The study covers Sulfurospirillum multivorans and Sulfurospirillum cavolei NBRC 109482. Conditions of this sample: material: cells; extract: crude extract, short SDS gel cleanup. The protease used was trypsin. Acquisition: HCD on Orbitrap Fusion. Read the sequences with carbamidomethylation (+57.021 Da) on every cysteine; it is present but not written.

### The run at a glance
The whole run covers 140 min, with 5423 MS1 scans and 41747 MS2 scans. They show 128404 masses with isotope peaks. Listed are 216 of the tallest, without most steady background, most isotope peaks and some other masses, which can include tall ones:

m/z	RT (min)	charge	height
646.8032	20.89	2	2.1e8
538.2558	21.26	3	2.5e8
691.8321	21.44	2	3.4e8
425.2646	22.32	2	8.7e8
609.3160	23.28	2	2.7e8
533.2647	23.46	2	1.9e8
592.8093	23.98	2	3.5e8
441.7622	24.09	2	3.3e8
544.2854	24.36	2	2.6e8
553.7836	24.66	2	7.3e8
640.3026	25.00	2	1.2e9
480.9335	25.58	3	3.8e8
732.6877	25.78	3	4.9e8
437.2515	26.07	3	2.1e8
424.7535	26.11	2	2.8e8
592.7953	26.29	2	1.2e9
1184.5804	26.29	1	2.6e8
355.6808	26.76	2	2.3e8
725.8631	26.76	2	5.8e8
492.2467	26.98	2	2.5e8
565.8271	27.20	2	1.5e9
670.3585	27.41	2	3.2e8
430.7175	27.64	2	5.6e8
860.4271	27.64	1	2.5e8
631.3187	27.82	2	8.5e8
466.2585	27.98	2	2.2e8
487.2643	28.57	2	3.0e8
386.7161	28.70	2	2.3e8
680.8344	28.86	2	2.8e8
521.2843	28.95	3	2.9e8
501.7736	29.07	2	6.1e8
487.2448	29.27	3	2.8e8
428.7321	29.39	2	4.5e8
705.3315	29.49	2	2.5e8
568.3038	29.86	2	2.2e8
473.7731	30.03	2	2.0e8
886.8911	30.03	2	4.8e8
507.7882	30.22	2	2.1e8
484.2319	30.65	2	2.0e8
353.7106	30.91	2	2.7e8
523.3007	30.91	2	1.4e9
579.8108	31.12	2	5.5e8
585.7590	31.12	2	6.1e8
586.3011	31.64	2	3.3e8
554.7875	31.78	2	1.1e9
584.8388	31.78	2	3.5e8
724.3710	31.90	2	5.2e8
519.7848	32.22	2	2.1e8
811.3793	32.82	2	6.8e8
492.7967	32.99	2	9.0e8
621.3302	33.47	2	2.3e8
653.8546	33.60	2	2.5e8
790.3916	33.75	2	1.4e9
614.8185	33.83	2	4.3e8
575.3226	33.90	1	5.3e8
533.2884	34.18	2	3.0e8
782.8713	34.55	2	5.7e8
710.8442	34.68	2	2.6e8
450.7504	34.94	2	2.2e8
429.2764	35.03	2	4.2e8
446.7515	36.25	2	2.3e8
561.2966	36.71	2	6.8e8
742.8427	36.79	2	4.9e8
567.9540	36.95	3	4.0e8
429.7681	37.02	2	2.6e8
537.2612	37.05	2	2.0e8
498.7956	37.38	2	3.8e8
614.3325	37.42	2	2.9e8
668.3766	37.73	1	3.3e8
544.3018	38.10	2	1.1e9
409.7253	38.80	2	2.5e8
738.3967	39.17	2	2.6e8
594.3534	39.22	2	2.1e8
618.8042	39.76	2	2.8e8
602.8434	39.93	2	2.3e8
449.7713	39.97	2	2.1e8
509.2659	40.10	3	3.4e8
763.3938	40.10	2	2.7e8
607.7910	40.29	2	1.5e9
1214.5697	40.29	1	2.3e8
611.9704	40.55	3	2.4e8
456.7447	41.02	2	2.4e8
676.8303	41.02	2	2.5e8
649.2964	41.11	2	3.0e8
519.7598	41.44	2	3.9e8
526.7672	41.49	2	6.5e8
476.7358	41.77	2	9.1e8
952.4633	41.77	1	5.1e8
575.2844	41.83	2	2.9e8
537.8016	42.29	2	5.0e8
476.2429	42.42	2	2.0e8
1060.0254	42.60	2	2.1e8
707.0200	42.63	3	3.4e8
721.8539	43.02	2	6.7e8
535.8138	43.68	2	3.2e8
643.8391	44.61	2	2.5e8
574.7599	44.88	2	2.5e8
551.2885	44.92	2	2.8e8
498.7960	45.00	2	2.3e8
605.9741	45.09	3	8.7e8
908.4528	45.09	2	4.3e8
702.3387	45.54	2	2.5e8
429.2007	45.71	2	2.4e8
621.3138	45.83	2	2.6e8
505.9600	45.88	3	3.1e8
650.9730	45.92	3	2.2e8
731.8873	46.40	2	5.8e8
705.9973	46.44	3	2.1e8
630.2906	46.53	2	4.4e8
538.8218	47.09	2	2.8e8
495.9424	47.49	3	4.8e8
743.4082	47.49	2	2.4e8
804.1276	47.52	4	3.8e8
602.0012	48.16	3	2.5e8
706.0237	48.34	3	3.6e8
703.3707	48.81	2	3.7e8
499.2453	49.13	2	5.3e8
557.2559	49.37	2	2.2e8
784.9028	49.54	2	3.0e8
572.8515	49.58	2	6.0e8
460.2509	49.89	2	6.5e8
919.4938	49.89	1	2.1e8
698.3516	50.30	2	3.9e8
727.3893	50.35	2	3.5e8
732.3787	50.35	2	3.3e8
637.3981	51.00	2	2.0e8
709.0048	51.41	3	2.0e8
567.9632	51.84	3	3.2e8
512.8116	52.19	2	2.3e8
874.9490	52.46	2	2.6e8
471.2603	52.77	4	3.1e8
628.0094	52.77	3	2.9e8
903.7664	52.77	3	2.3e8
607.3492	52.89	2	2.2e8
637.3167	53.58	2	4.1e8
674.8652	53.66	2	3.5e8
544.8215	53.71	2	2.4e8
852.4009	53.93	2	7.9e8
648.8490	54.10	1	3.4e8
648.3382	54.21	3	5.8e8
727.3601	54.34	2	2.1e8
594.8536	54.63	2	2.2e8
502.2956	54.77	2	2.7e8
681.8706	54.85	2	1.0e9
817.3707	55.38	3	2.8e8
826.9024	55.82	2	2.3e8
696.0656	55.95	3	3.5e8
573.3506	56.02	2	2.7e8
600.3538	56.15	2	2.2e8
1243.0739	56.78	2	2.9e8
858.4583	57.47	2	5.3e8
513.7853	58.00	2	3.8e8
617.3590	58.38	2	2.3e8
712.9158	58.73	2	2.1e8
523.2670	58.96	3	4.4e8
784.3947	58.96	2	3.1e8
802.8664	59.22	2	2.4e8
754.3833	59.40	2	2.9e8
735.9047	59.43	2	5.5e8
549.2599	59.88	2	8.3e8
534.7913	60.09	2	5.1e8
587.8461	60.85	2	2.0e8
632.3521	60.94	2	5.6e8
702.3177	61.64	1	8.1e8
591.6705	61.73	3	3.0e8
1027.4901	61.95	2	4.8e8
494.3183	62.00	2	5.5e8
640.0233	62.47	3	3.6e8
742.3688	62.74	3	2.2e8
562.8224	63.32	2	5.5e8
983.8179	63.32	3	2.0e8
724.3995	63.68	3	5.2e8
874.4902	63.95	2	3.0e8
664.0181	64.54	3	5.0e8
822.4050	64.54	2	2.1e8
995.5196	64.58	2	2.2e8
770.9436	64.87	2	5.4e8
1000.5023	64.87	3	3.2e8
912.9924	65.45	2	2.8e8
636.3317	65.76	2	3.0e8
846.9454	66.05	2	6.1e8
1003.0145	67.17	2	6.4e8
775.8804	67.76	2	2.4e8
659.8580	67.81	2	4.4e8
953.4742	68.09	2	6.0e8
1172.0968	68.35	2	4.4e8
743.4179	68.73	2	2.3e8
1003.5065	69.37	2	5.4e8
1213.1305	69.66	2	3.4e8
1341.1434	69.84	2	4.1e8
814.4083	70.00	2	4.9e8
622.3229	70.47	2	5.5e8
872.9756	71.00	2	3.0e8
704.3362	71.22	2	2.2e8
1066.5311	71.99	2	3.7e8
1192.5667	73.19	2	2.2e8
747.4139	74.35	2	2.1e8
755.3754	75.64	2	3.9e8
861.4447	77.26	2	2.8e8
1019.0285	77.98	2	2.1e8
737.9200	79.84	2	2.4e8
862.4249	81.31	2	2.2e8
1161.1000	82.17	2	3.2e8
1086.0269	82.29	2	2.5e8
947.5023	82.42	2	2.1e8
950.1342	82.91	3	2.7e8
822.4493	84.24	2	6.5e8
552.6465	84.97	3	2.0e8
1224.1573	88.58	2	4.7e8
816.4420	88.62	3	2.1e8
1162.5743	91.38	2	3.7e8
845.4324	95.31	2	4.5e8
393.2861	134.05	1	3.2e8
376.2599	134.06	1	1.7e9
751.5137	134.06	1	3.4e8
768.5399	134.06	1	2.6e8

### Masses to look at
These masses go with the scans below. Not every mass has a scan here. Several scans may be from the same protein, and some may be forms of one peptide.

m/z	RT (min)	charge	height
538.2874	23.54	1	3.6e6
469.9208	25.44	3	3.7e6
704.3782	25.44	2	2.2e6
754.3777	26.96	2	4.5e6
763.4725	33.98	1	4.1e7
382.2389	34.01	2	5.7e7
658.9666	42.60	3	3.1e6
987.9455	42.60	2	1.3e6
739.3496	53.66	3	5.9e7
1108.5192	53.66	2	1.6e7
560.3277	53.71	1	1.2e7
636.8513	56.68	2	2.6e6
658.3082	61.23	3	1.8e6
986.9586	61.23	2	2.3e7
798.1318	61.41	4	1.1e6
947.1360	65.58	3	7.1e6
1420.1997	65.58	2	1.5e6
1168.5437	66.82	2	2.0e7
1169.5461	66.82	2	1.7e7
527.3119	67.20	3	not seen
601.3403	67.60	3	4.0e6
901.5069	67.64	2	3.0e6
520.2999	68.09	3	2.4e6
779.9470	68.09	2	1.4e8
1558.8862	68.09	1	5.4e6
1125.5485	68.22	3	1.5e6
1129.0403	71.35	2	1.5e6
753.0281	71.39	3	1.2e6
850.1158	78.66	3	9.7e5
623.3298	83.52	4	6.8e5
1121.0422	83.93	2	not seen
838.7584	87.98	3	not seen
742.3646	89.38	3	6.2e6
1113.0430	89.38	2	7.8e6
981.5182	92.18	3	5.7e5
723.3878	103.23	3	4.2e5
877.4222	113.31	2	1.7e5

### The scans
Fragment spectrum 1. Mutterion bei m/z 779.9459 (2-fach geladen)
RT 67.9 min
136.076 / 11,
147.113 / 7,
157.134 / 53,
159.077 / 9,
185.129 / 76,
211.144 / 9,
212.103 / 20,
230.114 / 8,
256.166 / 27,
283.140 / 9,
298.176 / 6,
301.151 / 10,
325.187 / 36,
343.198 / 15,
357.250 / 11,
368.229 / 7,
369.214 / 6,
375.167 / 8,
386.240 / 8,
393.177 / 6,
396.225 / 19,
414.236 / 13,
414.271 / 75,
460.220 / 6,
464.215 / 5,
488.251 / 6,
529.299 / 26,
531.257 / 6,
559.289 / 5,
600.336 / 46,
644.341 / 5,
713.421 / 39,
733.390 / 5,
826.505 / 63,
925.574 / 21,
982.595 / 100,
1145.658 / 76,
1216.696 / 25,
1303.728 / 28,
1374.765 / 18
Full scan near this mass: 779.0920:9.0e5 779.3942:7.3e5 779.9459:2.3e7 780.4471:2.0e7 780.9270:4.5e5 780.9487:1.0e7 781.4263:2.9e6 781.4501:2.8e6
Fragment matches: y1 +K 147.113; y3 +PL 357.250; y4 +G 414.271; y5 +D 529.299; y6 +A 600.336; y7 +I 713.421; y8 +L 826.505; y9 +V 925.574; y10 +G 982.595; y11 +Y 1145.658; y12 +A 1216.696; y13 +S 1303.728; y14 +A 1374.765; b2 +AL 185.129; b3 +A 256.166; b4 +S 343.198; b5 +A 414.236; b8 +YGV 733.390; b4-H2O 325.187; b5-H2O 396.225; b6-H2O 559.289; a2 157.134; a5 386.240; int AS 159.077; int PL 211.144; int ASA-H2O 212.103; int ASA 230.114; int ASAY 393.177; imm Y 136.076
First choice: ALASAYGVLIADGPLK
Match probability: 0.99
From: Thiol peroxidase (tpx, A0AA86E3E9)

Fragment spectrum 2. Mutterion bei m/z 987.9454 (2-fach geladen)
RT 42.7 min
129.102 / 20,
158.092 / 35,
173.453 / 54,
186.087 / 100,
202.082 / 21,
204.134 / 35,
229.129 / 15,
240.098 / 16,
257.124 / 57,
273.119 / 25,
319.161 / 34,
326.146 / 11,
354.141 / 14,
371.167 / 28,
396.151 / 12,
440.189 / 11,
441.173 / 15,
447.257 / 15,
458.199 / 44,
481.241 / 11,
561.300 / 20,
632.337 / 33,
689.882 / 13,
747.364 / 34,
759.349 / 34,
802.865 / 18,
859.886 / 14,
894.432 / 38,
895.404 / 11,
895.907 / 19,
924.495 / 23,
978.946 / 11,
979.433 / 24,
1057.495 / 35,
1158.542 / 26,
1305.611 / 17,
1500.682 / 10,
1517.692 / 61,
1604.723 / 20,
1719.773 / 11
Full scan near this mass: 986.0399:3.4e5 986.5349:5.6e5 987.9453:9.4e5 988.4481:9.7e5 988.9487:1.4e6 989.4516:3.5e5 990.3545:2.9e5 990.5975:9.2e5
Fragment matches: y2 +GK 204.134; y3 +D 319.161; y4 +K 447.257; y5 +N 561.300; y6 +A 632.337; y7 +D 747.364; y8 +F 894.432; y9 +Y 1057.495; y10 +T 1158.542; y11 +F 1305.611; y13 +PD 1517.692; y13(2+) 759.349; y14 +S 1604.723; y14(2+) 802.865; y15(2+) +N 859.886; y16(2+) +A 895.404; b2 +NA 186.087; b3 +A 257.124; b4 +N 371.167; b5 +S 458.199; y1-H2O 129.102; b3-NH3 240.098; b4-NH3 354.141; b5-H2O 440.189; b5-NH3 441.173; a2 158.092; a3 229.129; prec-H2O(2+) 978.946; prec-NH3(2+) 979.433; int NS 202.082; int ANS 273.119; y16(2+) iso1 895.907
First choice: NAANSPDFTYFDANKDGK
Match probability: 0.99
From: EF-hand domain-containing protein (SMUL_0390, A0AA86AKR4)

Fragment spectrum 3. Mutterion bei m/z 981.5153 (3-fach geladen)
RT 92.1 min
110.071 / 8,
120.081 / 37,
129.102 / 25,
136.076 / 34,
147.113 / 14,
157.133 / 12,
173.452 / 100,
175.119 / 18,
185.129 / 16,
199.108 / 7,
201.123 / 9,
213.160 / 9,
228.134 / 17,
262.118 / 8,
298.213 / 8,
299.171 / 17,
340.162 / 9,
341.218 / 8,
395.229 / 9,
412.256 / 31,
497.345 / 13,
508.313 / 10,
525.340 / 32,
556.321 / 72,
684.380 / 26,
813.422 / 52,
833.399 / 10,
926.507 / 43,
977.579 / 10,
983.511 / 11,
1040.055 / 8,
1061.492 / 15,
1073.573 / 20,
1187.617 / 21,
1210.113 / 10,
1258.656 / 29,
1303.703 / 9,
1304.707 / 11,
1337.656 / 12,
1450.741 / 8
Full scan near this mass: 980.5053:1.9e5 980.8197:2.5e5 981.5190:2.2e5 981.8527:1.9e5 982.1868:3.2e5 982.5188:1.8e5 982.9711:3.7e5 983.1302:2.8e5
Fragment matches: y1 +R 175.119; y5 556.321; y6 +Q 684.380; y7 +E 813.422; y8 +I 926.507; y9 +F 1073.573; y10 +N 1187.617; y11 +A 1258.656; b2 +AL 185.129; b3 +L 298.213; b4 +N 412.256; b5 +L 525.340; b10 977.579; b4-NH3 395.229; b5-NH3 508.313; a2 157.133; a5 497.345; int LN 228.134; int NF 262.118; int QPN 340.162; int LLN 341.218; imm F 120.081; imm Y 136.076
First choice: ALLNLPNGAITTYQDVANFIEQPNAVR
Match probability: 0.99
From: Methylated-DNA--protein-cysteine methyltransferase (SMUL_1021, A0AA86AM36)

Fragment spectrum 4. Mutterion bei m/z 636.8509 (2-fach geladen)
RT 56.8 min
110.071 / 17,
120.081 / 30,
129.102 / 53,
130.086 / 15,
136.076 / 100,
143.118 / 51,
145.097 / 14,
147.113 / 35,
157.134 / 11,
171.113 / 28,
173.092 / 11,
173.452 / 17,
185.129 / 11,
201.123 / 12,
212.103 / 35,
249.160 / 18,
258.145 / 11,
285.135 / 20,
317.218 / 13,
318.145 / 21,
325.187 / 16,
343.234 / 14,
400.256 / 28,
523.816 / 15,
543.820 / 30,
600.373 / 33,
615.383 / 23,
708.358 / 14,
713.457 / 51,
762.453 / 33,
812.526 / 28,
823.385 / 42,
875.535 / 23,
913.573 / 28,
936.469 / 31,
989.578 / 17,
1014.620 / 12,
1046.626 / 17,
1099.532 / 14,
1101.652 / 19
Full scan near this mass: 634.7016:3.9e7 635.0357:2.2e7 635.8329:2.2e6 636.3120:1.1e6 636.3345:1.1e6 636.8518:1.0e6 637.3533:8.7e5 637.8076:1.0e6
Fragment matches: y1 +K 147.113; y5 615.383; y6 +F 762.453; y7 +L 875.535; y8 +N 989.578; y9(2+) +P 543.820; y1-H2O 129.102; y1-NH3 130.086; int PNL 325.187; imm F 120.081
First choice: ADPNLFIQNLK
Match probability: 0.99
From: AAA ATPase (SMUL_1044, A0AA86DZ26)

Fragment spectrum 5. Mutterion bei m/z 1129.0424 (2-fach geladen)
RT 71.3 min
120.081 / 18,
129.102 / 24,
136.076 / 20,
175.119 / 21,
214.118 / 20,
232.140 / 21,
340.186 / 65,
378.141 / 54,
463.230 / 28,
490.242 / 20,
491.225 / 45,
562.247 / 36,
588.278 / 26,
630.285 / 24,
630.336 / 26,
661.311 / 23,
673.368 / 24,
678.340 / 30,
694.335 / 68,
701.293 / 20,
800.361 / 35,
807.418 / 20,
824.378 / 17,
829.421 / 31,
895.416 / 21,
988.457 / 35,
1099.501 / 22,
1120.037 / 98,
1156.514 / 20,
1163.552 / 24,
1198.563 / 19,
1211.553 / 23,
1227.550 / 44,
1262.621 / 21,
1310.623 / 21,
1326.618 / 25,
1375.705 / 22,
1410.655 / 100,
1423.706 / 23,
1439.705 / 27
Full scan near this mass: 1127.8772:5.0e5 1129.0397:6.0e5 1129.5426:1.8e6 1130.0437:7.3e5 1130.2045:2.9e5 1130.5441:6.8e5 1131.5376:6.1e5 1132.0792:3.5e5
Fragment matches: y1 +R 175.119; y2 +G 232.140; y6 694.335; y7 +L 807.418; y10 +SM(ox)D 1156.514; y11 +A 1227.550; y12 +V 1326.618; y13 +I 1439.705; b3 +AAA 214.118; y6-CH4SO 630.336; y11-CH4SO 1163.552; y12-CH4SO 1262.621; y13-CH4SO 1375.705; b8-H2O 701.293; b9-H2O 800.361; prec-H2O(2+) 1120.037; imm F 120.081
First choice: AAAMSDATVIVASM(ox)DLPFAM(ox)GR
Match probability: 0.90
From: Thiol peroxidase (tpx, A0AA86E3E9)

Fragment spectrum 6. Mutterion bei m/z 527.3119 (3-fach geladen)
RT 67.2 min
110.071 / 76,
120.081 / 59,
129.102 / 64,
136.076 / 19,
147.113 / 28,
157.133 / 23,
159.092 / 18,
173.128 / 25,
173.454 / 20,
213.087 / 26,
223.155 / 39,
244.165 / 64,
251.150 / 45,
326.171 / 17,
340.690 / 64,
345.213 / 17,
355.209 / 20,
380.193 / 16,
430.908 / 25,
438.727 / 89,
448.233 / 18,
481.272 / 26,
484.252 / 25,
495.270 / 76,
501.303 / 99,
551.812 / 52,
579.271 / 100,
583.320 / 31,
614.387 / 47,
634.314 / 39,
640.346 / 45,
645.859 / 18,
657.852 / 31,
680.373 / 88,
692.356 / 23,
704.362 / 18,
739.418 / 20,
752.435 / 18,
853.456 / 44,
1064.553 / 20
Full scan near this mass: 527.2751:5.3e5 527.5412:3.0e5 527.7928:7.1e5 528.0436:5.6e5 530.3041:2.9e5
Fragment matches: y1 +K 147.113; y2 +P 244.165; y3 +T 345.213; y5 +GV 501.303; y6 +I 614.387; b2 +LH 251.150; b3 +E 380.193; b5 +LF 640.346; b6 +V 739.418; b7 +N 853.456; y1-H2O 129.102; a2 223.155; imm H 110.071; imm F 120.081
First choice: LHELFVNLIGVTPK
Match probability: 0.99
From: Methylated-DNA--protein-cysteine methyltransferase (SMUL_1021, A0AA86AM36)

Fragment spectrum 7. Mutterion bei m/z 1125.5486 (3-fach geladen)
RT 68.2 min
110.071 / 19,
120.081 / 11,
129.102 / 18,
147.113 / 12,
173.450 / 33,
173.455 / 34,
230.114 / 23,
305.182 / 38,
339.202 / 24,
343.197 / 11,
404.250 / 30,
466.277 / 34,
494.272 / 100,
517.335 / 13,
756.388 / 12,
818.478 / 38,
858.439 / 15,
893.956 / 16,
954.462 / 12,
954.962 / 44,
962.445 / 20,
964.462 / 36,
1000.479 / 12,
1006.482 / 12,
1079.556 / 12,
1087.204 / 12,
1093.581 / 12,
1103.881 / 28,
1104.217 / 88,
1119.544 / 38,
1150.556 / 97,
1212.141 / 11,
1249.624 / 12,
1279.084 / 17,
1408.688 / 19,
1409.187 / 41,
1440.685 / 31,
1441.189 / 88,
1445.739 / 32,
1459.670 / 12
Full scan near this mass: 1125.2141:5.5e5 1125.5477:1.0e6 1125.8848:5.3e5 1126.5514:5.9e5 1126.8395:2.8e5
Fragment matches: none
First choice: not identified

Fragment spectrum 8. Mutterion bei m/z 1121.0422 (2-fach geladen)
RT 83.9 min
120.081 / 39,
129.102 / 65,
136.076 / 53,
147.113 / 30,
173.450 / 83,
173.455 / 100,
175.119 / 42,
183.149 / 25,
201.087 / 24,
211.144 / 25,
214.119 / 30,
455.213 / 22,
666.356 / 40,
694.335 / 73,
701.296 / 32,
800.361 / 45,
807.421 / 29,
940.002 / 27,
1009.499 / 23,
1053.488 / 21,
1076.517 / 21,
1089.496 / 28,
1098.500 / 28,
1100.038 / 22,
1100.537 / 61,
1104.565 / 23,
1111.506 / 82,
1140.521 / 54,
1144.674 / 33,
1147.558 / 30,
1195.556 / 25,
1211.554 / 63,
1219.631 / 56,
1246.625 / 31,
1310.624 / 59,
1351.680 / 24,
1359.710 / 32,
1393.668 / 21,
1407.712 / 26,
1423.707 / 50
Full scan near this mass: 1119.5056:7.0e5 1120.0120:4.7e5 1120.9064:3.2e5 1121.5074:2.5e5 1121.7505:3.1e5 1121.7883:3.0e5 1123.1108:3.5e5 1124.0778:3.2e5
Relative to scan 5, this peptide measures about 16.00 Da lighter. Shared peaks include that scan's b3, y1, y6 and y7. Shifted by that mass: that scan's y10 to 1140.521, y11 to 1211.554, y12 to 1310.624, y13 to 1423.707.
Fragment matches: y1 +R 175.119; y6 694.335; y7 +L 807.421; y9 +MD 1053.488; y10 +S 1140.521; y11 +A 1211.554; y12 +V 1310.624; y13 +I 1423.707; b3 +AAA 214.119; y11-CH4SO 1147.558; y12-CH4SO 1246.625; y13-CH4SO 1359.710; y21-H2O(2+) 1076.517; b8-H2O 701.296; b9-H2O 800.361; imm F 120.081
First choice: AAAMSDATVIVASMDLPFAM(ox)GR
Match probability: 0.90
From: Thiol peroxidase (tpx, A0AA86E3E9)

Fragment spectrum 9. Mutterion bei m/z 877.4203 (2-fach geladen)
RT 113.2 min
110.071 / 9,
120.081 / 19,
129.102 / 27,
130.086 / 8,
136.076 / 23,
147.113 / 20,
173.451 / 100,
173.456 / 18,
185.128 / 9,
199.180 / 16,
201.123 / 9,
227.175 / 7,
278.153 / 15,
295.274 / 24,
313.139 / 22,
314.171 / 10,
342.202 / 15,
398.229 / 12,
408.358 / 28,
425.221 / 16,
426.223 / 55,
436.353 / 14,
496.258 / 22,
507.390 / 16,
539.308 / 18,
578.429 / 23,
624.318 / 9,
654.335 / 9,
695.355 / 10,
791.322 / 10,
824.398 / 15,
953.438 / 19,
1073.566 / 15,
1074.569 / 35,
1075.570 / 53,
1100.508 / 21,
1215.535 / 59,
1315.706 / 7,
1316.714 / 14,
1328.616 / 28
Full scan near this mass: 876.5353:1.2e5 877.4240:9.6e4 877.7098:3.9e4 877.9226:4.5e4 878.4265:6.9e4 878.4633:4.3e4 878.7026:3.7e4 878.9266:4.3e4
Fragment matches: none
First choice: none found

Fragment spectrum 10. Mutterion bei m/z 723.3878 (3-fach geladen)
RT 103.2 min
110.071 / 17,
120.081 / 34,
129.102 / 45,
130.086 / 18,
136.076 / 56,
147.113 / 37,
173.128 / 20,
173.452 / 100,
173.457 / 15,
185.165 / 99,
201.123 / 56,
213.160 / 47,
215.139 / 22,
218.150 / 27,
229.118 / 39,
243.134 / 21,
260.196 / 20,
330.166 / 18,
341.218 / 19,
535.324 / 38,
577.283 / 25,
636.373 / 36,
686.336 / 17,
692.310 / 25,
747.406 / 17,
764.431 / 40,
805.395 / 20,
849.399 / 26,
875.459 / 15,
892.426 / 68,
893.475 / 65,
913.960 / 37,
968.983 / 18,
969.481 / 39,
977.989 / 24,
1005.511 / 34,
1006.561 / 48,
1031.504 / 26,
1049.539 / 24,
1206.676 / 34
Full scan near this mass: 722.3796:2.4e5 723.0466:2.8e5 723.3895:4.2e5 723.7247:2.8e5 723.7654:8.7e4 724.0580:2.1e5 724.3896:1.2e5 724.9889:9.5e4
Fragment matches: y1 +K 147.113; y2 +I 260.196; y4 +FQ 535.324; y5 +T 636.373; y6 +Q 764.431; y7 +E 893.475; y8 +L 1006.561; y10 +SI 1206.676; b2 +VE 229.118; b3 +T 330.166; b6 +IEN 686.336; b7 +Y 849.399; y1-H2O 129.102; y1-NH3 130.086; y6-NH3 747.406; y7-H2O 875.459; b9-H2O 1031.504; a2 201.123; int TI 215.139; int IE 243.134; imm F 120.081; imm Y 136.076
First choice: VETIENYLSILEQTFQIK
Match probability: 0.99
From: AAA ATPase (SMUL_1044, A0AA86DZ26)
Looks chimeric with: LVQAEVSHANILSIDTEEAK [z=3] - b2 213.160; y2 218.150; b3 341.218; y5 577.283; y6 692.310; y7 805.395; y8 892.426; y9 1005.511; b10 1049.539

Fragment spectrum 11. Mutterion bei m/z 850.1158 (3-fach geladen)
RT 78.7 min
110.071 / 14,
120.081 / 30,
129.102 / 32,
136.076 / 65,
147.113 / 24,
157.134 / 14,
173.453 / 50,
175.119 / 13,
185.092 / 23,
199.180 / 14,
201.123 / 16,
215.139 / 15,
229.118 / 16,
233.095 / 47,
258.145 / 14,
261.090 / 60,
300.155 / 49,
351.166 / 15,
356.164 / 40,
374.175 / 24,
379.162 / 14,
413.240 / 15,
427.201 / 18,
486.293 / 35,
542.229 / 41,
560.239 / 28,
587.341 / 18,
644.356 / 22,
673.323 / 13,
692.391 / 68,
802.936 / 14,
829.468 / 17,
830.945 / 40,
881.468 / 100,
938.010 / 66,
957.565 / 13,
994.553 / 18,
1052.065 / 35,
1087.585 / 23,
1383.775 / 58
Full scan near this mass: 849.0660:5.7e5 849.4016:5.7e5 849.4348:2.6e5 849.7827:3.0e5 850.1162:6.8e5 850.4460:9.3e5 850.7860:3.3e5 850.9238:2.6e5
Fragment matches: y1 +K 147.113; y4 +PLE 486.293; y5 +T 587.341; y7 +LE 829.468; y8 +K 957.565; y12 1383.775; y12(2+) 692.391; y15(2+) +GGY 830.945; y16(2+) +T 881.468; y17(2+) +I 938.010; y18(2+) +I 994.553; y19(2+) +D 1052.065; y20(2+) +A 1087.585; b2 +EM 261.090; b3 +L 374.175; b5 +AD 560.239; b6 +I 673.323; y1-H2O 129.102; y2-H2O 258.145; b3-H2O 356.164; b4-H2O 427.201; b5-H2O 542.229; a2 233.095; int SL 201.123; int IT 215.139; int DI 229.118; int LAD 300.155; int TGGY 379.162; int LADI 413.240; imm Y 136.076
First choice: EMLADIITGGYPESLKLETPLEK isolated at M+1
Match probability: 0.99
From: AAA ATPase (SMUL_1044, A0AA86DZ26)

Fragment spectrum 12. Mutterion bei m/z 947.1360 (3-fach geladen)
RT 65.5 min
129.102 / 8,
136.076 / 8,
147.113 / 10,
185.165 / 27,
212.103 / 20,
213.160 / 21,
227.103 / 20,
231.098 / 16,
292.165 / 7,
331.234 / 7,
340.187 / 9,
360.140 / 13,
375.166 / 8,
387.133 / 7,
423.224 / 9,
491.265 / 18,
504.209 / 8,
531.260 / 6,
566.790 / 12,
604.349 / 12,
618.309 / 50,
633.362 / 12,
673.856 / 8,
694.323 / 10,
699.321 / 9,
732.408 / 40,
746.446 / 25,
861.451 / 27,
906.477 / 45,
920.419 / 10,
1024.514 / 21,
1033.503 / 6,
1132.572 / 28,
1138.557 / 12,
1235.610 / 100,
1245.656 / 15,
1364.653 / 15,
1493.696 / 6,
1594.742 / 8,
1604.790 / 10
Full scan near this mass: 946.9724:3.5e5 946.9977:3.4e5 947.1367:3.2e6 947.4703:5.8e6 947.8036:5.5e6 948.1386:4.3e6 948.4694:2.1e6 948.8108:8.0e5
Fragment matches: y1 +K 147.113; y3 +AL 331.234; y4 +C 491.265; y5 +L 604.349; y7 +GA 732.408; y8 +E 861.451; y9 +Y 1024.514; y10 +N 1138.557; y11 +P 1235.610; y11(2+) 618.309; y12 +E 1364.653; y13 +E 1493.696; y14 +T 1594.742; b2 +VI 213.160; b5 +YKE 633.362; b6 +I 746.446; b7 +C 906.477; b9 +PE 1132.572; b9(2+) 566.790; b10 +I 1245.656; b11(2+) +T 673.856; b13 +EE 1604.790; y1-H2O 129.102; a2 185.165; int PN 212.103; int PE 227.103; int TE 231.098; int YK 292.165; int PEI 340.187; int TEE 360.140; int PNY 375.166; int CPE 387.133; int EPNY 504.209; int KEIC 531.260; int PEITEE 699.321; imm Y 136.076
First choice: VIYKEICPEITEEPNYEGALCALK
Match probability: 0.99
From: Thiol peroxidase (tpx, A0AA86E3E9)

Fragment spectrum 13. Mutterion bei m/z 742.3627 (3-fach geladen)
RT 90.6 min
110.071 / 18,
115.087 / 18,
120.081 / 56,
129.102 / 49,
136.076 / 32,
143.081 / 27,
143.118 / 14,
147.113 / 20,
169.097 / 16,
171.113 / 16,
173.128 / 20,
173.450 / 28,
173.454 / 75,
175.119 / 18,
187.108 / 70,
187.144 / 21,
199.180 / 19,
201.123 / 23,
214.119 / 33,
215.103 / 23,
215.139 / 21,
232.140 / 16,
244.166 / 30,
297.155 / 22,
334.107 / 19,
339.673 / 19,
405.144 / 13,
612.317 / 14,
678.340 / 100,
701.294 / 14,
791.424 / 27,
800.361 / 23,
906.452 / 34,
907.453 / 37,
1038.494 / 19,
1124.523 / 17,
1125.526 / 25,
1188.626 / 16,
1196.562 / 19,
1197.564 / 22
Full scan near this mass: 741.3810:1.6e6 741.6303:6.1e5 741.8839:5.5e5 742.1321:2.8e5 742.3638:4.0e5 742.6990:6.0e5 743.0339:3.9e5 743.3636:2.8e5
Against scan 8, this peptide measures about 16.00 Da lighter. Shared peaks include scan 8's b3 and y1. Moved by the same mass: scan 8's y6 to 678.340, y7 to 791.424, y10 to 1124.523.
Fragment matches: y1 +R 175.119; y2 +G 232.140; y6 678.340; y6(2+) 339.673; y7 +L 791.424; y8 +D 906.452; y10 +SM 1124.523; b2 +AA 143.081; b3 +A 214.119; b8-H2O 701.294; b9-H2O 800.361; a2 115.087; int MSD 334.107; int AMSD 405.144; imm F 120.081; y8 iso1 907.453
First choice: AAAMSDATVIVASMDLPFAMGR
Match probability: 0.90
From: Thiol peroxidase (tpx, A0AA86E3E9)

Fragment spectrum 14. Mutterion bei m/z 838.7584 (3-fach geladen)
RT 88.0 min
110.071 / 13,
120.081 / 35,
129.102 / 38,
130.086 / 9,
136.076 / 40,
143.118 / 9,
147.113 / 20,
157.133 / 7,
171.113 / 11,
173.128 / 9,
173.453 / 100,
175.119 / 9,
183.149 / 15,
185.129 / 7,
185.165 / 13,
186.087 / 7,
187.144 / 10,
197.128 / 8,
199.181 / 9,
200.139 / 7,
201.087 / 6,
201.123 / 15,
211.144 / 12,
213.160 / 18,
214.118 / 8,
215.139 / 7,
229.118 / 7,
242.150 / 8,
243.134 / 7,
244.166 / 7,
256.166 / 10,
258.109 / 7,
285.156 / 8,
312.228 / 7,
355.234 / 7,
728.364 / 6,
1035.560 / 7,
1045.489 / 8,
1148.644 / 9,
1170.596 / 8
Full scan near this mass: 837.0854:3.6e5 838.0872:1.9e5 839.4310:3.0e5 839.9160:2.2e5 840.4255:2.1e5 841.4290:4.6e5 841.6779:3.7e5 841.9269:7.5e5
Fragment matches: none
First choice: unknown

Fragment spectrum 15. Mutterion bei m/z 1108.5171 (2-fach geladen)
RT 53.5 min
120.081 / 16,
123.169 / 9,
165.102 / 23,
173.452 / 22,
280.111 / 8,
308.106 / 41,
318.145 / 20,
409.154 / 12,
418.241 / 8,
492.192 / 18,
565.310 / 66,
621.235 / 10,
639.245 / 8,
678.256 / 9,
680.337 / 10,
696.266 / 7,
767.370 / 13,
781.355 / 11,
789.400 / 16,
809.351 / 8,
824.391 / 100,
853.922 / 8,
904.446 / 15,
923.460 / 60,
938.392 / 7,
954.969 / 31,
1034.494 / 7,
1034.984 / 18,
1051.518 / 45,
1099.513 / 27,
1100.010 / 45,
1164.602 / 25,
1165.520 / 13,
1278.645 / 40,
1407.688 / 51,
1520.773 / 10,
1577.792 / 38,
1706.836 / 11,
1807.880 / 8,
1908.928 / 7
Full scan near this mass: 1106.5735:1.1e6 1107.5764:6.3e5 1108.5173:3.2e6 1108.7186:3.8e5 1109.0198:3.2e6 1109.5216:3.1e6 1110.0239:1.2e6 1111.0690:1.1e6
Fragment matches: y3 +RDK 418.241; y4 +F 565.310; y5 +D 680.337; y6 +S 767.370; y7 +G 824.391; y8 +V 923.460; y9 +Q 1051.518; y10 +L 1164.602; y11 +N 1278.645; y12 +E 1407.688; y13 +I 1520.773; y14 +G 1577.792; y14(2+) 789.400; y15 +E 1706.836; y15(2+) 853.922; y16 +T 1807.880; y16(2+) 904.446; y17 +T 1908.928; y17(2+) 954.969; y18(2+) +C 1034.984; b2 +FC 308.106; b3 +T 409.154; b5 +TE 639.245; b6 +G 696.266; b7 +I 809.351; b8 +E 938.392; b10 +NL 1165.520; y9-NH3 1034.494; b4-H2O 492.192; b5-H2O 621.235; b6-H2O 678.256; a2 280.111; a7 781.355; prec-H2O(2+) 1099.513; prec-NH3(2+) 1100.010; imm F 120.081
First choice: FCTTEGIENLQVGSDFRDK
Match probability: 0.99
From: Thiol peroxidase (tpx, A0AA86E3E9)

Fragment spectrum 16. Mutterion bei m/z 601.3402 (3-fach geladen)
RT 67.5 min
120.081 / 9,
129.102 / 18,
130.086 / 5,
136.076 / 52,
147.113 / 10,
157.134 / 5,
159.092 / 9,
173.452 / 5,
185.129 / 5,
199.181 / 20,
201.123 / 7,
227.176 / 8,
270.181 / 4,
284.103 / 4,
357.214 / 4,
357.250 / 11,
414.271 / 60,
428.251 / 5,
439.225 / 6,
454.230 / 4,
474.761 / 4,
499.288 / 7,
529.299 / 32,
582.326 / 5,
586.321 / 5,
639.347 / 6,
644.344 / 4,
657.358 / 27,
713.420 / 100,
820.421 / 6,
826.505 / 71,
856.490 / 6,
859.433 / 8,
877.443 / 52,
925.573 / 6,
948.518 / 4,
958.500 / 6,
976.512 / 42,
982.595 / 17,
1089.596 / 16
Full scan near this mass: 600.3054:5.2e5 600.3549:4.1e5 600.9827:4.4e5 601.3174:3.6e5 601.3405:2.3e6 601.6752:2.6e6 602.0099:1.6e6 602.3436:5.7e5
Compared with scan 1, the neutral mass is about 243.12 Da heavier. Shared peaks include that scan's y1, y3, y4, y5, y7, y8, y9 and y10. Moved by the same mass: scan 1's b2 to 428.251 (b4 here), b3 to 499.288 (b5 here), b4 to 586.321 (b6 here), b5 to 657.358 (b7 here), b8 to 976.512 (b10 here).
Fragment matches: y1 +K 147.113; y3 +PL 357.250; y4 +G 414.271; y5 +D 529.299; y7 +IA 713.420; y7(2+) 357.214; y8 +L 826.505; y9 +V 925.573; y10 +G 982.595; b4 428.251; b5 +A 499.288; b6 +S 586.321; b7 +A 657.358; b8 +Y 820.421; b9 +G 877.443; b9(2+) 439.225; b10 +V 976.512; b11 +L 1089.596; y1-H2O 129.102; y1-NH3 130.086; y6-H2O 582.326; b7-H2O 639.347; b9-H2O 859.433; b10-H2O 958.500; a10 948.518; int AL-CO 157.134; int AL 185.129; int LI-CO 199.181; int LI 227.176; int GVL 270.181; imm Y 136.076
First choice: DKALASAYGVLIADGPLK
Match probability: 0.99
From: Thiol peroxidase (tpx, A0AA86E3E9)

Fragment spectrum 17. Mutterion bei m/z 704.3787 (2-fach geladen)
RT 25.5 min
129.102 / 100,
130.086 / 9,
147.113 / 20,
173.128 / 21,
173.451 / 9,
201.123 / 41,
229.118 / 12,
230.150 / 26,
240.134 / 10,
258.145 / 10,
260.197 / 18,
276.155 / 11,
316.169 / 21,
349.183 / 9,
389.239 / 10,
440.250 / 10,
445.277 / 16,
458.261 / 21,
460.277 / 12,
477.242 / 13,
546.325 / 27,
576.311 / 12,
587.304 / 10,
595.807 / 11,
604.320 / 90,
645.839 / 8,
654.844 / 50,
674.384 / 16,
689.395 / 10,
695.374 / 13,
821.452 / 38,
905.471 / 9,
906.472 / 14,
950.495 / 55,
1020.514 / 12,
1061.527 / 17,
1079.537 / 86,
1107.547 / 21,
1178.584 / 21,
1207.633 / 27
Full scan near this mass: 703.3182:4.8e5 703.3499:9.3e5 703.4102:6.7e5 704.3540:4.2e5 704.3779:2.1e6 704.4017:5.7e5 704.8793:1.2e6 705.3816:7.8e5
Fragment matches: y1 +K 147.113; y2 +L 260.197; y4 +GQ 445.277; y5 +T 546.325; y6 +Q 674.384; y7 +F 821.452; y8 +E 950.495; y9 +E 1079.537; y10 +K 1207.633; y10(2+) 604.320; y11(2+) +T 654.844; b2 +VT 201.123; b4 +KE 458.261; b5 +E 587.304; y1-H2O 129.102; y1-NH3 130.086; y9-H2O 1061.527; y10-NH3(2+) 595.807; y11-H2O(2+) 645.839; b4-H2O 440.250; a2 173.128; prec-H2O(2+) 695.374; int TK 230.150; int KE-H2O 240.134; int KE 258.145
First choice: VTKEEFQTGQLK
Match probability: 0.99
From: EF-hand domain-containing protein (SMUL_0390, A0AA86AKR4)

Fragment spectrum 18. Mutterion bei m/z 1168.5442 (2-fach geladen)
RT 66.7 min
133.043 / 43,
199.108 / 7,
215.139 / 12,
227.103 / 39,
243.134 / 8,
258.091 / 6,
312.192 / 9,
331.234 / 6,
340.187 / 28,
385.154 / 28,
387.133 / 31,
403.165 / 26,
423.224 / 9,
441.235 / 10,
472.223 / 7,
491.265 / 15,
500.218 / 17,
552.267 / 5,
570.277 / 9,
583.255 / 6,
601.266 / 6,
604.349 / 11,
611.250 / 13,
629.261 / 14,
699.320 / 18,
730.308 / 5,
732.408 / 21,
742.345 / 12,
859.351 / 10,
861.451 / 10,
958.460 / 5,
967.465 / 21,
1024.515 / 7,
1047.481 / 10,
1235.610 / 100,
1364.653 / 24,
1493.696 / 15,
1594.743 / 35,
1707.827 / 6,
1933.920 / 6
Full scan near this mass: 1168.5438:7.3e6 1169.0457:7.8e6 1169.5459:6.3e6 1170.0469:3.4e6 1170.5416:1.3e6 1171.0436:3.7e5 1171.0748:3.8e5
Against scan 12, this peptide measures about 503.31 Da lighter. The peaks in common include scan 12's y5, y7, y8, y9, y11, y12, y13 and y14. Moved by the same mass: scan 12's b6 to 243.134 (b2 here), b7 to 403.165 (b3 here), b9 to 629.261 (b5 here), b10 to 742.345 (b6 here).
Fragment matches: y3 +ALK 331.234; y4 +C 491.265; y5 +L 604.349; y7 +GA 732.408; y8 +E 861.451; y9 +Y 1024.515; y11 +PN 1235.610; y12 +E 1364.653; y13 +E 1493.696; y14 +T 1594.743; y15 +I 1707.827; y17 +PE 1933.920; y17(2+) 967.465; y18(2+) +C 1047.481; b2 +EI 243.134; b3 +C 403.165; b4 +P 500.218; b5 +E 629.261; b6 +I 742.345; y17-H2O(2+) 958.460; b3-H2O 385.154; b5-H2O 611.250; a2 215.139; a4 472.223; a5 601.266; int PE-CO 199.108; int PE 227.103; int CP 258.091; int PEI 340.187; int CPE 387.133; int PEIT 441.235; int PEITE 570.277; int PEITEE 699.320; imm C(cam) 133.043
First choice: EICPEITEEPNYEGALCALK
Match probability: 0.99
From: Thiol peroxidase (tpx, A0AA86E3E9)

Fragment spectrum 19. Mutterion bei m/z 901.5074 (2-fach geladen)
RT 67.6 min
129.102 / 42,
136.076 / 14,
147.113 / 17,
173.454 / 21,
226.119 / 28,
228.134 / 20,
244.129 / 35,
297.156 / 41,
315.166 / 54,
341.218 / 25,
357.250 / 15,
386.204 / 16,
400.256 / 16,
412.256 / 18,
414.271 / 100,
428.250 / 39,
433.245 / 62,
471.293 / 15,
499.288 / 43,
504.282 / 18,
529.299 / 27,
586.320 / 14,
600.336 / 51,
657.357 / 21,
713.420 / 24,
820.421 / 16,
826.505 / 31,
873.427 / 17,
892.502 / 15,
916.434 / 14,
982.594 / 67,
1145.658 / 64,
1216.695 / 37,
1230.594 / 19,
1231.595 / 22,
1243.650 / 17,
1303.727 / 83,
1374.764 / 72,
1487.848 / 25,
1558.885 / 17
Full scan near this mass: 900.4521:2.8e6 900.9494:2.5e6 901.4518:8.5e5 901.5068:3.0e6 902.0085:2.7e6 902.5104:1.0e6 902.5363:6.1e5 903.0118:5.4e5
Same neutral mass as scan 16, in a different charge state and at about the same time. Shared peaks include scan 16's b8, y1, y3, y4, y5, y7, y8 and y10.
Fragment matches: y1 +K 147.113; y3 +PL 357.250; y4 +G 414.271; y5 +D 529.299; y6 +A 600.336; y7 +I 713.420; y8 +L 826.505; y10 +GV 982.594; y11 +Y 1145.658; y12 +A 1216.695; y13 +S 1303.727; y14 +A 1374.764; y15 +L 1487.848; y16 +A 1558.885; b2 +DK 244.129; b3 +A 315.166; b4 +L 428.250; b5 +A 499.288; b6 +S 586.320; b7 +A 657.357; b8 +Y 820.421; y1-H2O 129.102; b2-H2O 226.119; b3-H2O 297.156; a4 400.256; a5 471.293; prec-H2O(2+) 892.502; int YGVL 433.245; imm Y 136.076
First choice: DKALASAYGVLIADGPLK
Match probability: 0.99
From: Thiol peroxidase (tpx, A0AA86E3E9)

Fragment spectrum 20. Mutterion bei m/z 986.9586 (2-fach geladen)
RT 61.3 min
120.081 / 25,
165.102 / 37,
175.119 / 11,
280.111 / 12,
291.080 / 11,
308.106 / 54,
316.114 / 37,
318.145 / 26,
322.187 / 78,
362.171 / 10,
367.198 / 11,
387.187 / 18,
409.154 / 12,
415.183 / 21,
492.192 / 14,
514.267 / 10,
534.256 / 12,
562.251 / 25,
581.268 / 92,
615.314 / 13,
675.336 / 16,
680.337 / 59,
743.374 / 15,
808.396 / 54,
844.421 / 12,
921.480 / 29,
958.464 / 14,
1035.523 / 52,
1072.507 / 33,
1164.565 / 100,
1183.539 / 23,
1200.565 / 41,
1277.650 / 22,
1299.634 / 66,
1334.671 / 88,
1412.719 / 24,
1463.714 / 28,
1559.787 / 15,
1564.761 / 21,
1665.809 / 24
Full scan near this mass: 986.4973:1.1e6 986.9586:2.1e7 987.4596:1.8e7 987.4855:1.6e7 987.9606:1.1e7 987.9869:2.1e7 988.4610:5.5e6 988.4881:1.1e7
Relative to scan 15, the neutral mass is about 243.12 Da lighter. Shared peaks include that scan's b2 and b3. Moved by the same mass: that scan's y3 to 175.119 (y1 here), y4 to 322.187 (y2 here), y7 to 581.268 (y5 here), y8 to 680.337 (y6 here), y9 to 808.396 (y7 here).
Fragment matches: y1 +R 175.119; y2 +F 322.187; y5 +GSD 581.268; y6 +V 680.337; y7 +Q 808.396; y8 +L 921.480; y9 +N 1035.523; y10 +E 1164.565; y11 +I 1277.650; y12 +G 1334.671; y13 +E 1463.714; y14 +T 1564.761; y15 +T 1665.809; b2 +FC 308.106; b3 +T 409.154; b4-H2O 492.192; a2 280.111; imm F 120.081
First choice: FCTTEGIENLQVGSDFR
Match probability: 0.99
From: Thiol peroxidase (tpx, A0AA86E3E9)
Looks chimeric with: AEDVFIVQNNTGATFGYK [z=2] - b3 316.114; y3 367.198; b4 415.183; y4 514.267; b5 562.251; y5 615.314; b6 675.336; y7 743.374; y8 844.421; y9 958.464; y10 1072.507; y11 1200.565; y12 1299.634; y13 1412.719; y14 1559.787

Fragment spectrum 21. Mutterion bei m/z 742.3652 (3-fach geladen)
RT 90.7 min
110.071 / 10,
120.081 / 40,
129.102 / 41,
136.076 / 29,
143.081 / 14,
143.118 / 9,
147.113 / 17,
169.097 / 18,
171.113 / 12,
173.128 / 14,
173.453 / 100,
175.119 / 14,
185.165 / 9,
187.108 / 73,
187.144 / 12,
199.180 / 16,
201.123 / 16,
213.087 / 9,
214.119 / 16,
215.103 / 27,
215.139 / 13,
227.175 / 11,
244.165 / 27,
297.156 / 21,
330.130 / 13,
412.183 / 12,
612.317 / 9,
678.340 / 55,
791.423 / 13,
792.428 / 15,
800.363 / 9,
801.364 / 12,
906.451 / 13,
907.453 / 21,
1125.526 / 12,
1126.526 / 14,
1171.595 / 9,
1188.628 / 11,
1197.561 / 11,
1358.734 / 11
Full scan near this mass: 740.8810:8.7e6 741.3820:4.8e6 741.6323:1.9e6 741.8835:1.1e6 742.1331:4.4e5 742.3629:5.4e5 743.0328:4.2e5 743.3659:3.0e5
Same precursor as scan 13 and at about the same time. Shared peaks include scan 13's b2, b3, y1, y6, y7 and y8.
Fragment matches: y1 +R 175.119; y6 678.340; y7 +L 791.423; y8 +D 906.451; b2 +AA 143.081; b3 +A 214.119; b9-H2O 800.363; imm F 120.081
First choice: AAAMSDATVIVASMDLPFAMGR
Match probability: 0.90
From: Thiol peroxidase (tpx, A0AA86E3E9)

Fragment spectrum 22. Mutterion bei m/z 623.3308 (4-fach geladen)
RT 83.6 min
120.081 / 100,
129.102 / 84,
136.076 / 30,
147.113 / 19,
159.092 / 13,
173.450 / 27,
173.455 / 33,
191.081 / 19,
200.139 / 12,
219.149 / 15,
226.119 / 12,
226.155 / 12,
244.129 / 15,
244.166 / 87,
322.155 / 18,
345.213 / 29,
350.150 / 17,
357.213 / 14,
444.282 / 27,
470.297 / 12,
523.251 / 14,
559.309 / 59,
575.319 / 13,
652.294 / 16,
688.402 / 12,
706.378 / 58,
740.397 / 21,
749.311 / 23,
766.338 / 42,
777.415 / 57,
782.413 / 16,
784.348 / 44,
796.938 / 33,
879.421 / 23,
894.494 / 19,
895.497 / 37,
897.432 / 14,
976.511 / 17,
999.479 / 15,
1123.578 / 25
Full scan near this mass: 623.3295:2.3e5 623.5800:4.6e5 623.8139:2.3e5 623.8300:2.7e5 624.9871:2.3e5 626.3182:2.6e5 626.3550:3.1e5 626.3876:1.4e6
Fragment matches: y1 +K 147.113; y2 +P 244.166; y3 +T 345.213; y4 +V 444.282; y5 +D 559.309; y6 +F 706.378; y7 +A 777.415; y9 +AQ 976.511; y10 +F 1123.578; y13(2+) +DKL 740.397; y14(2+) +I 796.938; b7 784.348; b8 +I 897.432; y1-H2O 129.102; y2-H2O 226.155; b5-H2O 523.251; b6-H2O 652.294; b7-H2O 766.338; b8-H2O 879.421; int DK 244.129; int IDK 357.213; int IIDK 470.297; imm F 120.081
First choice: EGKPEENIIDKLFAQAFDVTPK isolated at M+1
Match probability: 0.99
From: AAA ATPase (SMUL_1044, A0AA86DZ26)

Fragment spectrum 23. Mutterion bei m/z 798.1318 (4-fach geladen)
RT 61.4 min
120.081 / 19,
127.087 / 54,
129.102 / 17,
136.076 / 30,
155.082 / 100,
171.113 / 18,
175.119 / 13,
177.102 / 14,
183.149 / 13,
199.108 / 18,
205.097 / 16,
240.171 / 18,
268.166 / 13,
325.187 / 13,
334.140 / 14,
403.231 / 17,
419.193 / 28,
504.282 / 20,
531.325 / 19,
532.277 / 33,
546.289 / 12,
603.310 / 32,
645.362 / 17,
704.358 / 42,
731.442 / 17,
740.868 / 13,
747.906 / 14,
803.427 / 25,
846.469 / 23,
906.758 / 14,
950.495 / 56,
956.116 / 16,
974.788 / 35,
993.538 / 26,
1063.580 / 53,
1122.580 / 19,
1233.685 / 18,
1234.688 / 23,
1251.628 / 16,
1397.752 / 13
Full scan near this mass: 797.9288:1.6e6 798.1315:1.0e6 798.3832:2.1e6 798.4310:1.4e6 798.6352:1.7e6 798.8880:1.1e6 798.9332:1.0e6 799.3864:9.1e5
Fragment matches: y1 +R 175.119; y3 +VE 403.231; y4 +K 531.325; y6 +TV 731.442; y7 +D 846.469; y8 +F 993.538; y9 +E 1122.580; y10 +E 1251.628; y12(2+) +TQ 740.868; y23(3+) 906.758; y25(3+) +GF 974.788; b2 +GP 155.082; b3 +I 268.166; b4 +G 325.187; a2 127.087; a3 240.171; int IG 171.113; int GF-CO 177.102; int GF 205.097; int GFE 334.140; imm F 120.081; imm Y 136.076
First choice: GPIGFEAYDTNKDGMLTQEEFDTVKVER
Match probability: 0.90
From: EF-hand domain-containing protein (SMUL_0390, A0AA86AKR4)

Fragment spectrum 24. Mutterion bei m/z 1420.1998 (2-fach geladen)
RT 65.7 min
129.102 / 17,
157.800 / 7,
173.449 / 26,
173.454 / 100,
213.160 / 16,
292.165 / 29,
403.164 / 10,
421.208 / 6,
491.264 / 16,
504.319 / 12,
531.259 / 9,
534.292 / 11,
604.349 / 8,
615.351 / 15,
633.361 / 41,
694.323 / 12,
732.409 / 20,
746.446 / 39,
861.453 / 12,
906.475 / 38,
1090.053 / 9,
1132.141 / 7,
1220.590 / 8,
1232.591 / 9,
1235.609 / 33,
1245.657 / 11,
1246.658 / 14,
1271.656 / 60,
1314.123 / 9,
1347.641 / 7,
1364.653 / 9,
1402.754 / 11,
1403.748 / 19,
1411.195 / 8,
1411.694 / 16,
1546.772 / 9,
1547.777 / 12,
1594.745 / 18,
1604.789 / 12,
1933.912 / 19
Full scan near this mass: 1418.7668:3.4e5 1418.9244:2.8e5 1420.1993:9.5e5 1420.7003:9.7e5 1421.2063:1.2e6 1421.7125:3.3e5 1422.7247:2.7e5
Same neutral mass as scan 12, in a different charge state and at about the same time. Recurring here: scan 12's b13, y4, y5, y7, y8, y11, y12 and y14.
Fragment matches: y4 491.264; y5 +L 604.349; y7 +GA 732.409; y8 +E 861.453; y11 +PNY 1235.609; y12 +E 1364.653; y14 +TE 1594.745; y17 +PEI 1933.912; y21(2+) 1232.591; y22(2+) +Y 1314.123; b2 +VI 213.160; b4 +YK 504.319; b5 +E 633.361; b6 +I 746.446; b7 +C 906.475; b10 +PEI 1245.657; b13 +TEE 1604.789; y1-H2O 129.102; b5-H2O 615.351; prec-H2O(2+) 1411.195; prec-NH3(2+) 1411.694; int YK 292.165; int EIC 403.164; int YKE 421.208; int KEIC 531.259; int IYKE 534.292; b10 iso1 1246.658
First choice: VIYKEICPEITEEPNYEGALCALK
Match probability: 0.99
From: Thiol peroxidase (tpx, A0AA86E3E9)

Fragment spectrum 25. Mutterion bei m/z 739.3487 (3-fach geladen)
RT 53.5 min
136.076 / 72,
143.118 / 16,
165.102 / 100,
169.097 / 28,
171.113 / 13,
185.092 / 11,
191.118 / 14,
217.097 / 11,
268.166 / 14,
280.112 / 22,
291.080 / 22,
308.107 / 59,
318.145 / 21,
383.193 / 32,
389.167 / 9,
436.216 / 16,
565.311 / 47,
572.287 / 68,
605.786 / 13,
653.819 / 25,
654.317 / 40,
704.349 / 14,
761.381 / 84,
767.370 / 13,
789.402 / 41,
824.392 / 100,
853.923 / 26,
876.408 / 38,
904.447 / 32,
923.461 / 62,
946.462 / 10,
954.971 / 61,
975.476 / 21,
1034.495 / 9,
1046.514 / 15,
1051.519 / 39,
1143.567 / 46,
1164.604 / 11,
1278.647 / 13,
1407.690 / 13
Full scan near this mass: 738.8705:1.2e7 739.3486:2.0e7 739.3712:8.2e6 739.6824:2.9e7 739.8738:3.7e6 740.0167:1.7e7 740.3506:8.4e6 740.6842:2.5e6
Same neutral mass as scan 15, at another charge and at about the same time. Shared peaks include scan 15's y9, y10, y11, y12, y14(2+), y15(2+), y16(2+) and y17(2+).
Fragment matches: y4 565.311; y6 +SD 767.370; y7 +G 824.392; y8 +V 923.461; y9 +Q 1051.519; y10 +L 1164.604; y11 +N 1278.647; y12 +E 1407.690; y12(2+) 704.349; y14(2+) +GI 789.402; y15(2+) +E 853.923; y16(2+) +T 904.447; y17(2+) +T 954.971; b2 +FC 308.107; y9-NH3 1034.495; y17-NH3(2+) 946.462; a2 280.112; int TTEG 389.167
First choice: FCTTEGIENLQVGSDFRDK
Match probability: 0.99
From: Thiol peroxidase (tpx, A0AA86E3E9)
Looks chimeric with: GIYPAVDPLDSSSR [z=2] - b2 171.113; y4 436.216; y7 761.381; y8 876.408; y9 975.476; y10 1046.514; y11 1143.567

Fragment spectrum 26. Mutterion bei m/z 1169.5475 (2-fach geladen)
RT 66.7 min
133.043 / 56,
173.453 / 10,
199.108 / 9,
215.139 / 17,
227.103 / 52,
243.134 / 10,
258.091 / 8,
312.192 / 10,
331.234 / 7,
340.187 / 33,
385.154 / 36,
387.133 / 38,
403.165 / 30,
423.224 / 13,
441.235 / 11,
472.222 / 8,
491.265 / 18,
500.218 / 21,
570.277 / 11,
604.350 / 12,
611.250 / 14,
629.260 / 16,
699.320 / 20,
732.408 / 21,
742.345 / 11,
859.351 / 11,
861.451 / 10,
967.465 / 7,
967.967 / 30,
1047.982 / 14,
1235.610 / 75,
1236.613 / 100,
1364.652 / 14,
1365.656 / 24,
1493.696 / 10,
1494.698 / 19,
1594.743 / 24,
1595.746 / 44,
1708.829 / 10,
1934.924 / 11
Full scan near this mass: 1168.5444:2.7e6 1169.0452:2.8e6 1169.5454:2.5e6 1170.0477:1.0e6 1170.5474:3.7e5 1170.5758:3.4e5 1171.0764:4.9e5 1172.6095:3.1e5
Fragment matches: y3 +ALK 331.234; y4 +C 491.265; y5 +L 604.350; y7 +GA 732.408; y8 +E 861.451; y11 +PNY 1235.610; y12 +E 1364.652; y13 +E 1493.696; y14 +T 1594.743; y17(2+) +PEI 967.465; b2 +EI 243.134; b3 +C 403.165; b4 +P 500.218; b5 +E 629.260; b6 +I 742.345; b3-H2O 385.154; b5-H2O 611.250; a2 215.139; a4 472.222; int PEI 340.187; int CPE 387.133; int PEIT 441.235; int PEITE 570.277; int PEITEE 699.320; imm C(cam) 133.043; y17(2+) iso1 967.967; y11 iso1 1236.613; y12 iso1 1365.656; y13 iso1 1494.698; y14 iso1 1595.746
First choice: EICPEITEEPNYEGALCALK isolated at M+2
Match probability: 0.99
From: Thiol peroxidase (tpx, A0AA86E3E9)

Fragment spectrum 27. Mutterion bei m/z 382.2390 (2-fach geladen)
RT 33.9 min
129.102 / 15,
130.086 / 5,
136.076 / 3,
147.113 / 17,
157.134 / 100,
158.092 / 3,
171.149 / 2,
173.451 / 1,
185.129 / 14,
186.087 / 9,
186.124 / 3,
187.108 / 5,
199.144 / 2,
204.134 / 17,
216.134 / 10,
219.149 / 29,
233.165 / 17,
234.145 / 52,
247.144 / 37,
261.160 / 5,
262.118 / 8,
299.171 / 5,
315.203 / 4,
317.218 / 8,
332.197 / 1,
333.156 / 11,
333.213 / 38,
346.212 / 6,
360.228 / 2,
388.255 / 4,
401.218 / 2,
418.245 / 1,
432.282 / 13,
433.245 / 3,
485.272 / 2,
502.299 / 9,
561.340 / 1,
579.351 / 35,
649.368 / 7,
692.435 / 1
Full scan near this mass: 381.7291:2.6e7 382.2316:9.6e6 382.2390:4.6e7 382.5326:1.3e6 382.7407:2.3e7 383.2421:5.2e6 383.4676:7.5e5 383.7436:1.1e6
Fragment matches: y1 +K 147.113; y2 +S 234.145; y3 +V 333.213; y4 +V 432.282; y5 +F 579.351; y6 +I 692.435; b2 +AI 185.129; b3 +F 332.197; y1-H2O 129.102; y1-NH3 130.086; y2-H2O 216.134; y3-H2O 315.203; y5-H2O 561.340; a2 157.134; int VV-CO 171.149; int VS 187.108; int VV 199.144; int FV-CO 219.149; int FV 247.144; int FVV 346.212; int IFV 360.228; int FVVS 433.245
First choice: AIFVVSK
Match probability: 0.99
From: Thiol peroxidase (tpx, A0AA86E3E9)
Looks chimeric with: LFNAIGK [z=2] - y2 204.134; b2 261.160; y3 317.218; y4 388.255; y5 502.299; y6 649.368

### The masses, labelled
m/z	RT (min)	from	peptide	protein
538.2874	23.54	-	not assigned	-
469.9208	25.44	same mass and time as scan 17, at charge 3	VTKEEFQTGQLK	EF-hand domain-containing protein (A0AA86AKR4)
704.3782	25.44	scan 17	VTKEEFQTGQLK	EF-hand domain-containing protein (A0AA86AKR4)
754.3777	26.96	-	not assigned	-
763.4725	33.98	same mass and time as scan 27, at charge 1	AIFVVSK	tpx
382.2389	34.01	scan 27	AIFVVSK	tpx
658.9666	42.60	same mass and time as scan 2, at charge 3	NAANSPDFTYFDANKDGK	EF-hand domain-containing protein (A0AA86AKR4)
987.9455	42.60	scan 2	NAANSPDFTYFDANKDGK	EF-hand domain-containing protein (A0AA86AKR4)
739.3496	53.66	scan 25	FCTTEGIENLQVGSDFRDK	tpx
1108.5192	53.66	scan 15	FCTTEGIENLQVGSDFRDK	tpx
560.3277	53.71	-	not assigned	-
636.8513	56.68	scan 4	ADPNLFIQNLK	AAA ATPase (A0AA86DZ26)
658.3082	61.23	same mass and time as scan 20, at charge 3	FCTTEGIENLQVGSDFR	tpx
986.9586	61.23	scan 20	FCTTEGIENLQVGSDFR	tpx
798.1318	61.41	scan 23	GPIGFEAYDTNKDGMLTQEEFDTVKVER	EF-hand domain-containing protein (A0AA86AKR4)
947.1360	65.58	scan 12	VIYKEICPEITEEPNYEGALCALK	tpx
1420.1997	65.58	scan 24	VIYKEICPEITEEPNYEGALCALK	tpx
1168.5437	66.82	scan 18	EICPEITEEPNYEGALCALK	tpx
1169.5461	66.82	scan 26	EICPEITEEPNYEGALCALK isolated at M+2	tpx
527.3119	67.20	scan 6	LHELFVNLIGVTPK	Methylated-DNA--protein-cysteine methyltransferase (A0AA86AM36)
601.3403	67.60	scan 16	DKALASAYGVLIADGPLK	tpx
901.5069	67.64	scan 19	DKALASAYGVLIADGPLK	tpx
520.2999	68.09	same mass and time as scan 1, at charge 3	ALASAYGVLIADGPLK	tpx
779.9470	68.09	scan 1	ALASAYGVLIADGPLK	tpx
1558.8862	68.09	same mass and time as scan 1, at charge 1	ALASAYGVLIADGPLK	tpx
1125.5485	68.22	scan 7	not assigned	-
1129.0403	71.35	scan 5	AAAMSDATVIVASM(ox)DLPFAM(ox)GR	tpx
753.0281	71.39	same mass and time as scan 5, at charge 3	AAAMSDATVIVASM(ox)DLPFAM(ox)GR	tpx
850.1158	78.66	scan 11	EMLADIITGGYPESLKLETPLEK isolated at M+1	AAA ATPase (A0AA86DZ26)
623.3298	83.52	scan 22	EGKPEENIIDKLFAQAFDVTPK isolated at M+1	AAA ATPase (A0AA86DZ26)
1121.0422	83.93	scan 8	AAAMSDATVIVASMDLPFAM(ox)GR	tpx
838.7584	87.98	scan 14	not assigned	-
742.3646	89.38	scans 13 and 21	AAAMSDATVIVASMDLPFAMGR	tpx
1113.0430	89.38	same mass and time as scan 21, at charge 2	AAAMSDATVIVASMDLPFAMGR	tpx
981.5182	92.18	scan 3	ALLNLPNGAITTYQDVANFIEQPNAVR	Methylated-DNA--protein-cysteine methyltransferase (A0AA86AM36)
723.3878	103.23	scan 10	VETIENYLSILEQTFQIK	AAA ATPase (A0AA86DZ26)
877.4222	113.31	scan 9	not assigned	-

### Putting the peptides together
- Scans 1, 5, 8, 12, 13, 15, 16, 18, 19, 20, 21, 24, 25, 26 and 27: 8 peptides of Thiol peroxidase (tpx, A0AA86E3E9). These scans cover residues 71-127, 133-139 and 143-166 of its 182 residues.
- Scans 2, 17 and 23: 3 peptides of EF-hand domain-containing protein (SMUL_0390, A0AA86AKR4). These scans cover residues 26-53 and 66-95 of its 107 residues.
- Scans 3 and 6: 2 peptides of Methylated-DNA--protein-cysteine methyltransferase (SMUL_1021, A0AA86AM36). These scans cover residues 94-107 and 202-228 of its 426 residues.
- Scans 4, 10, 11 and 22: 4 peptides of AAA ATPase (SMUL_1044, A0AA86DZ26). These scans cover residues 55-65, 132-153, 157-179 and 235-252 of its 400 residues.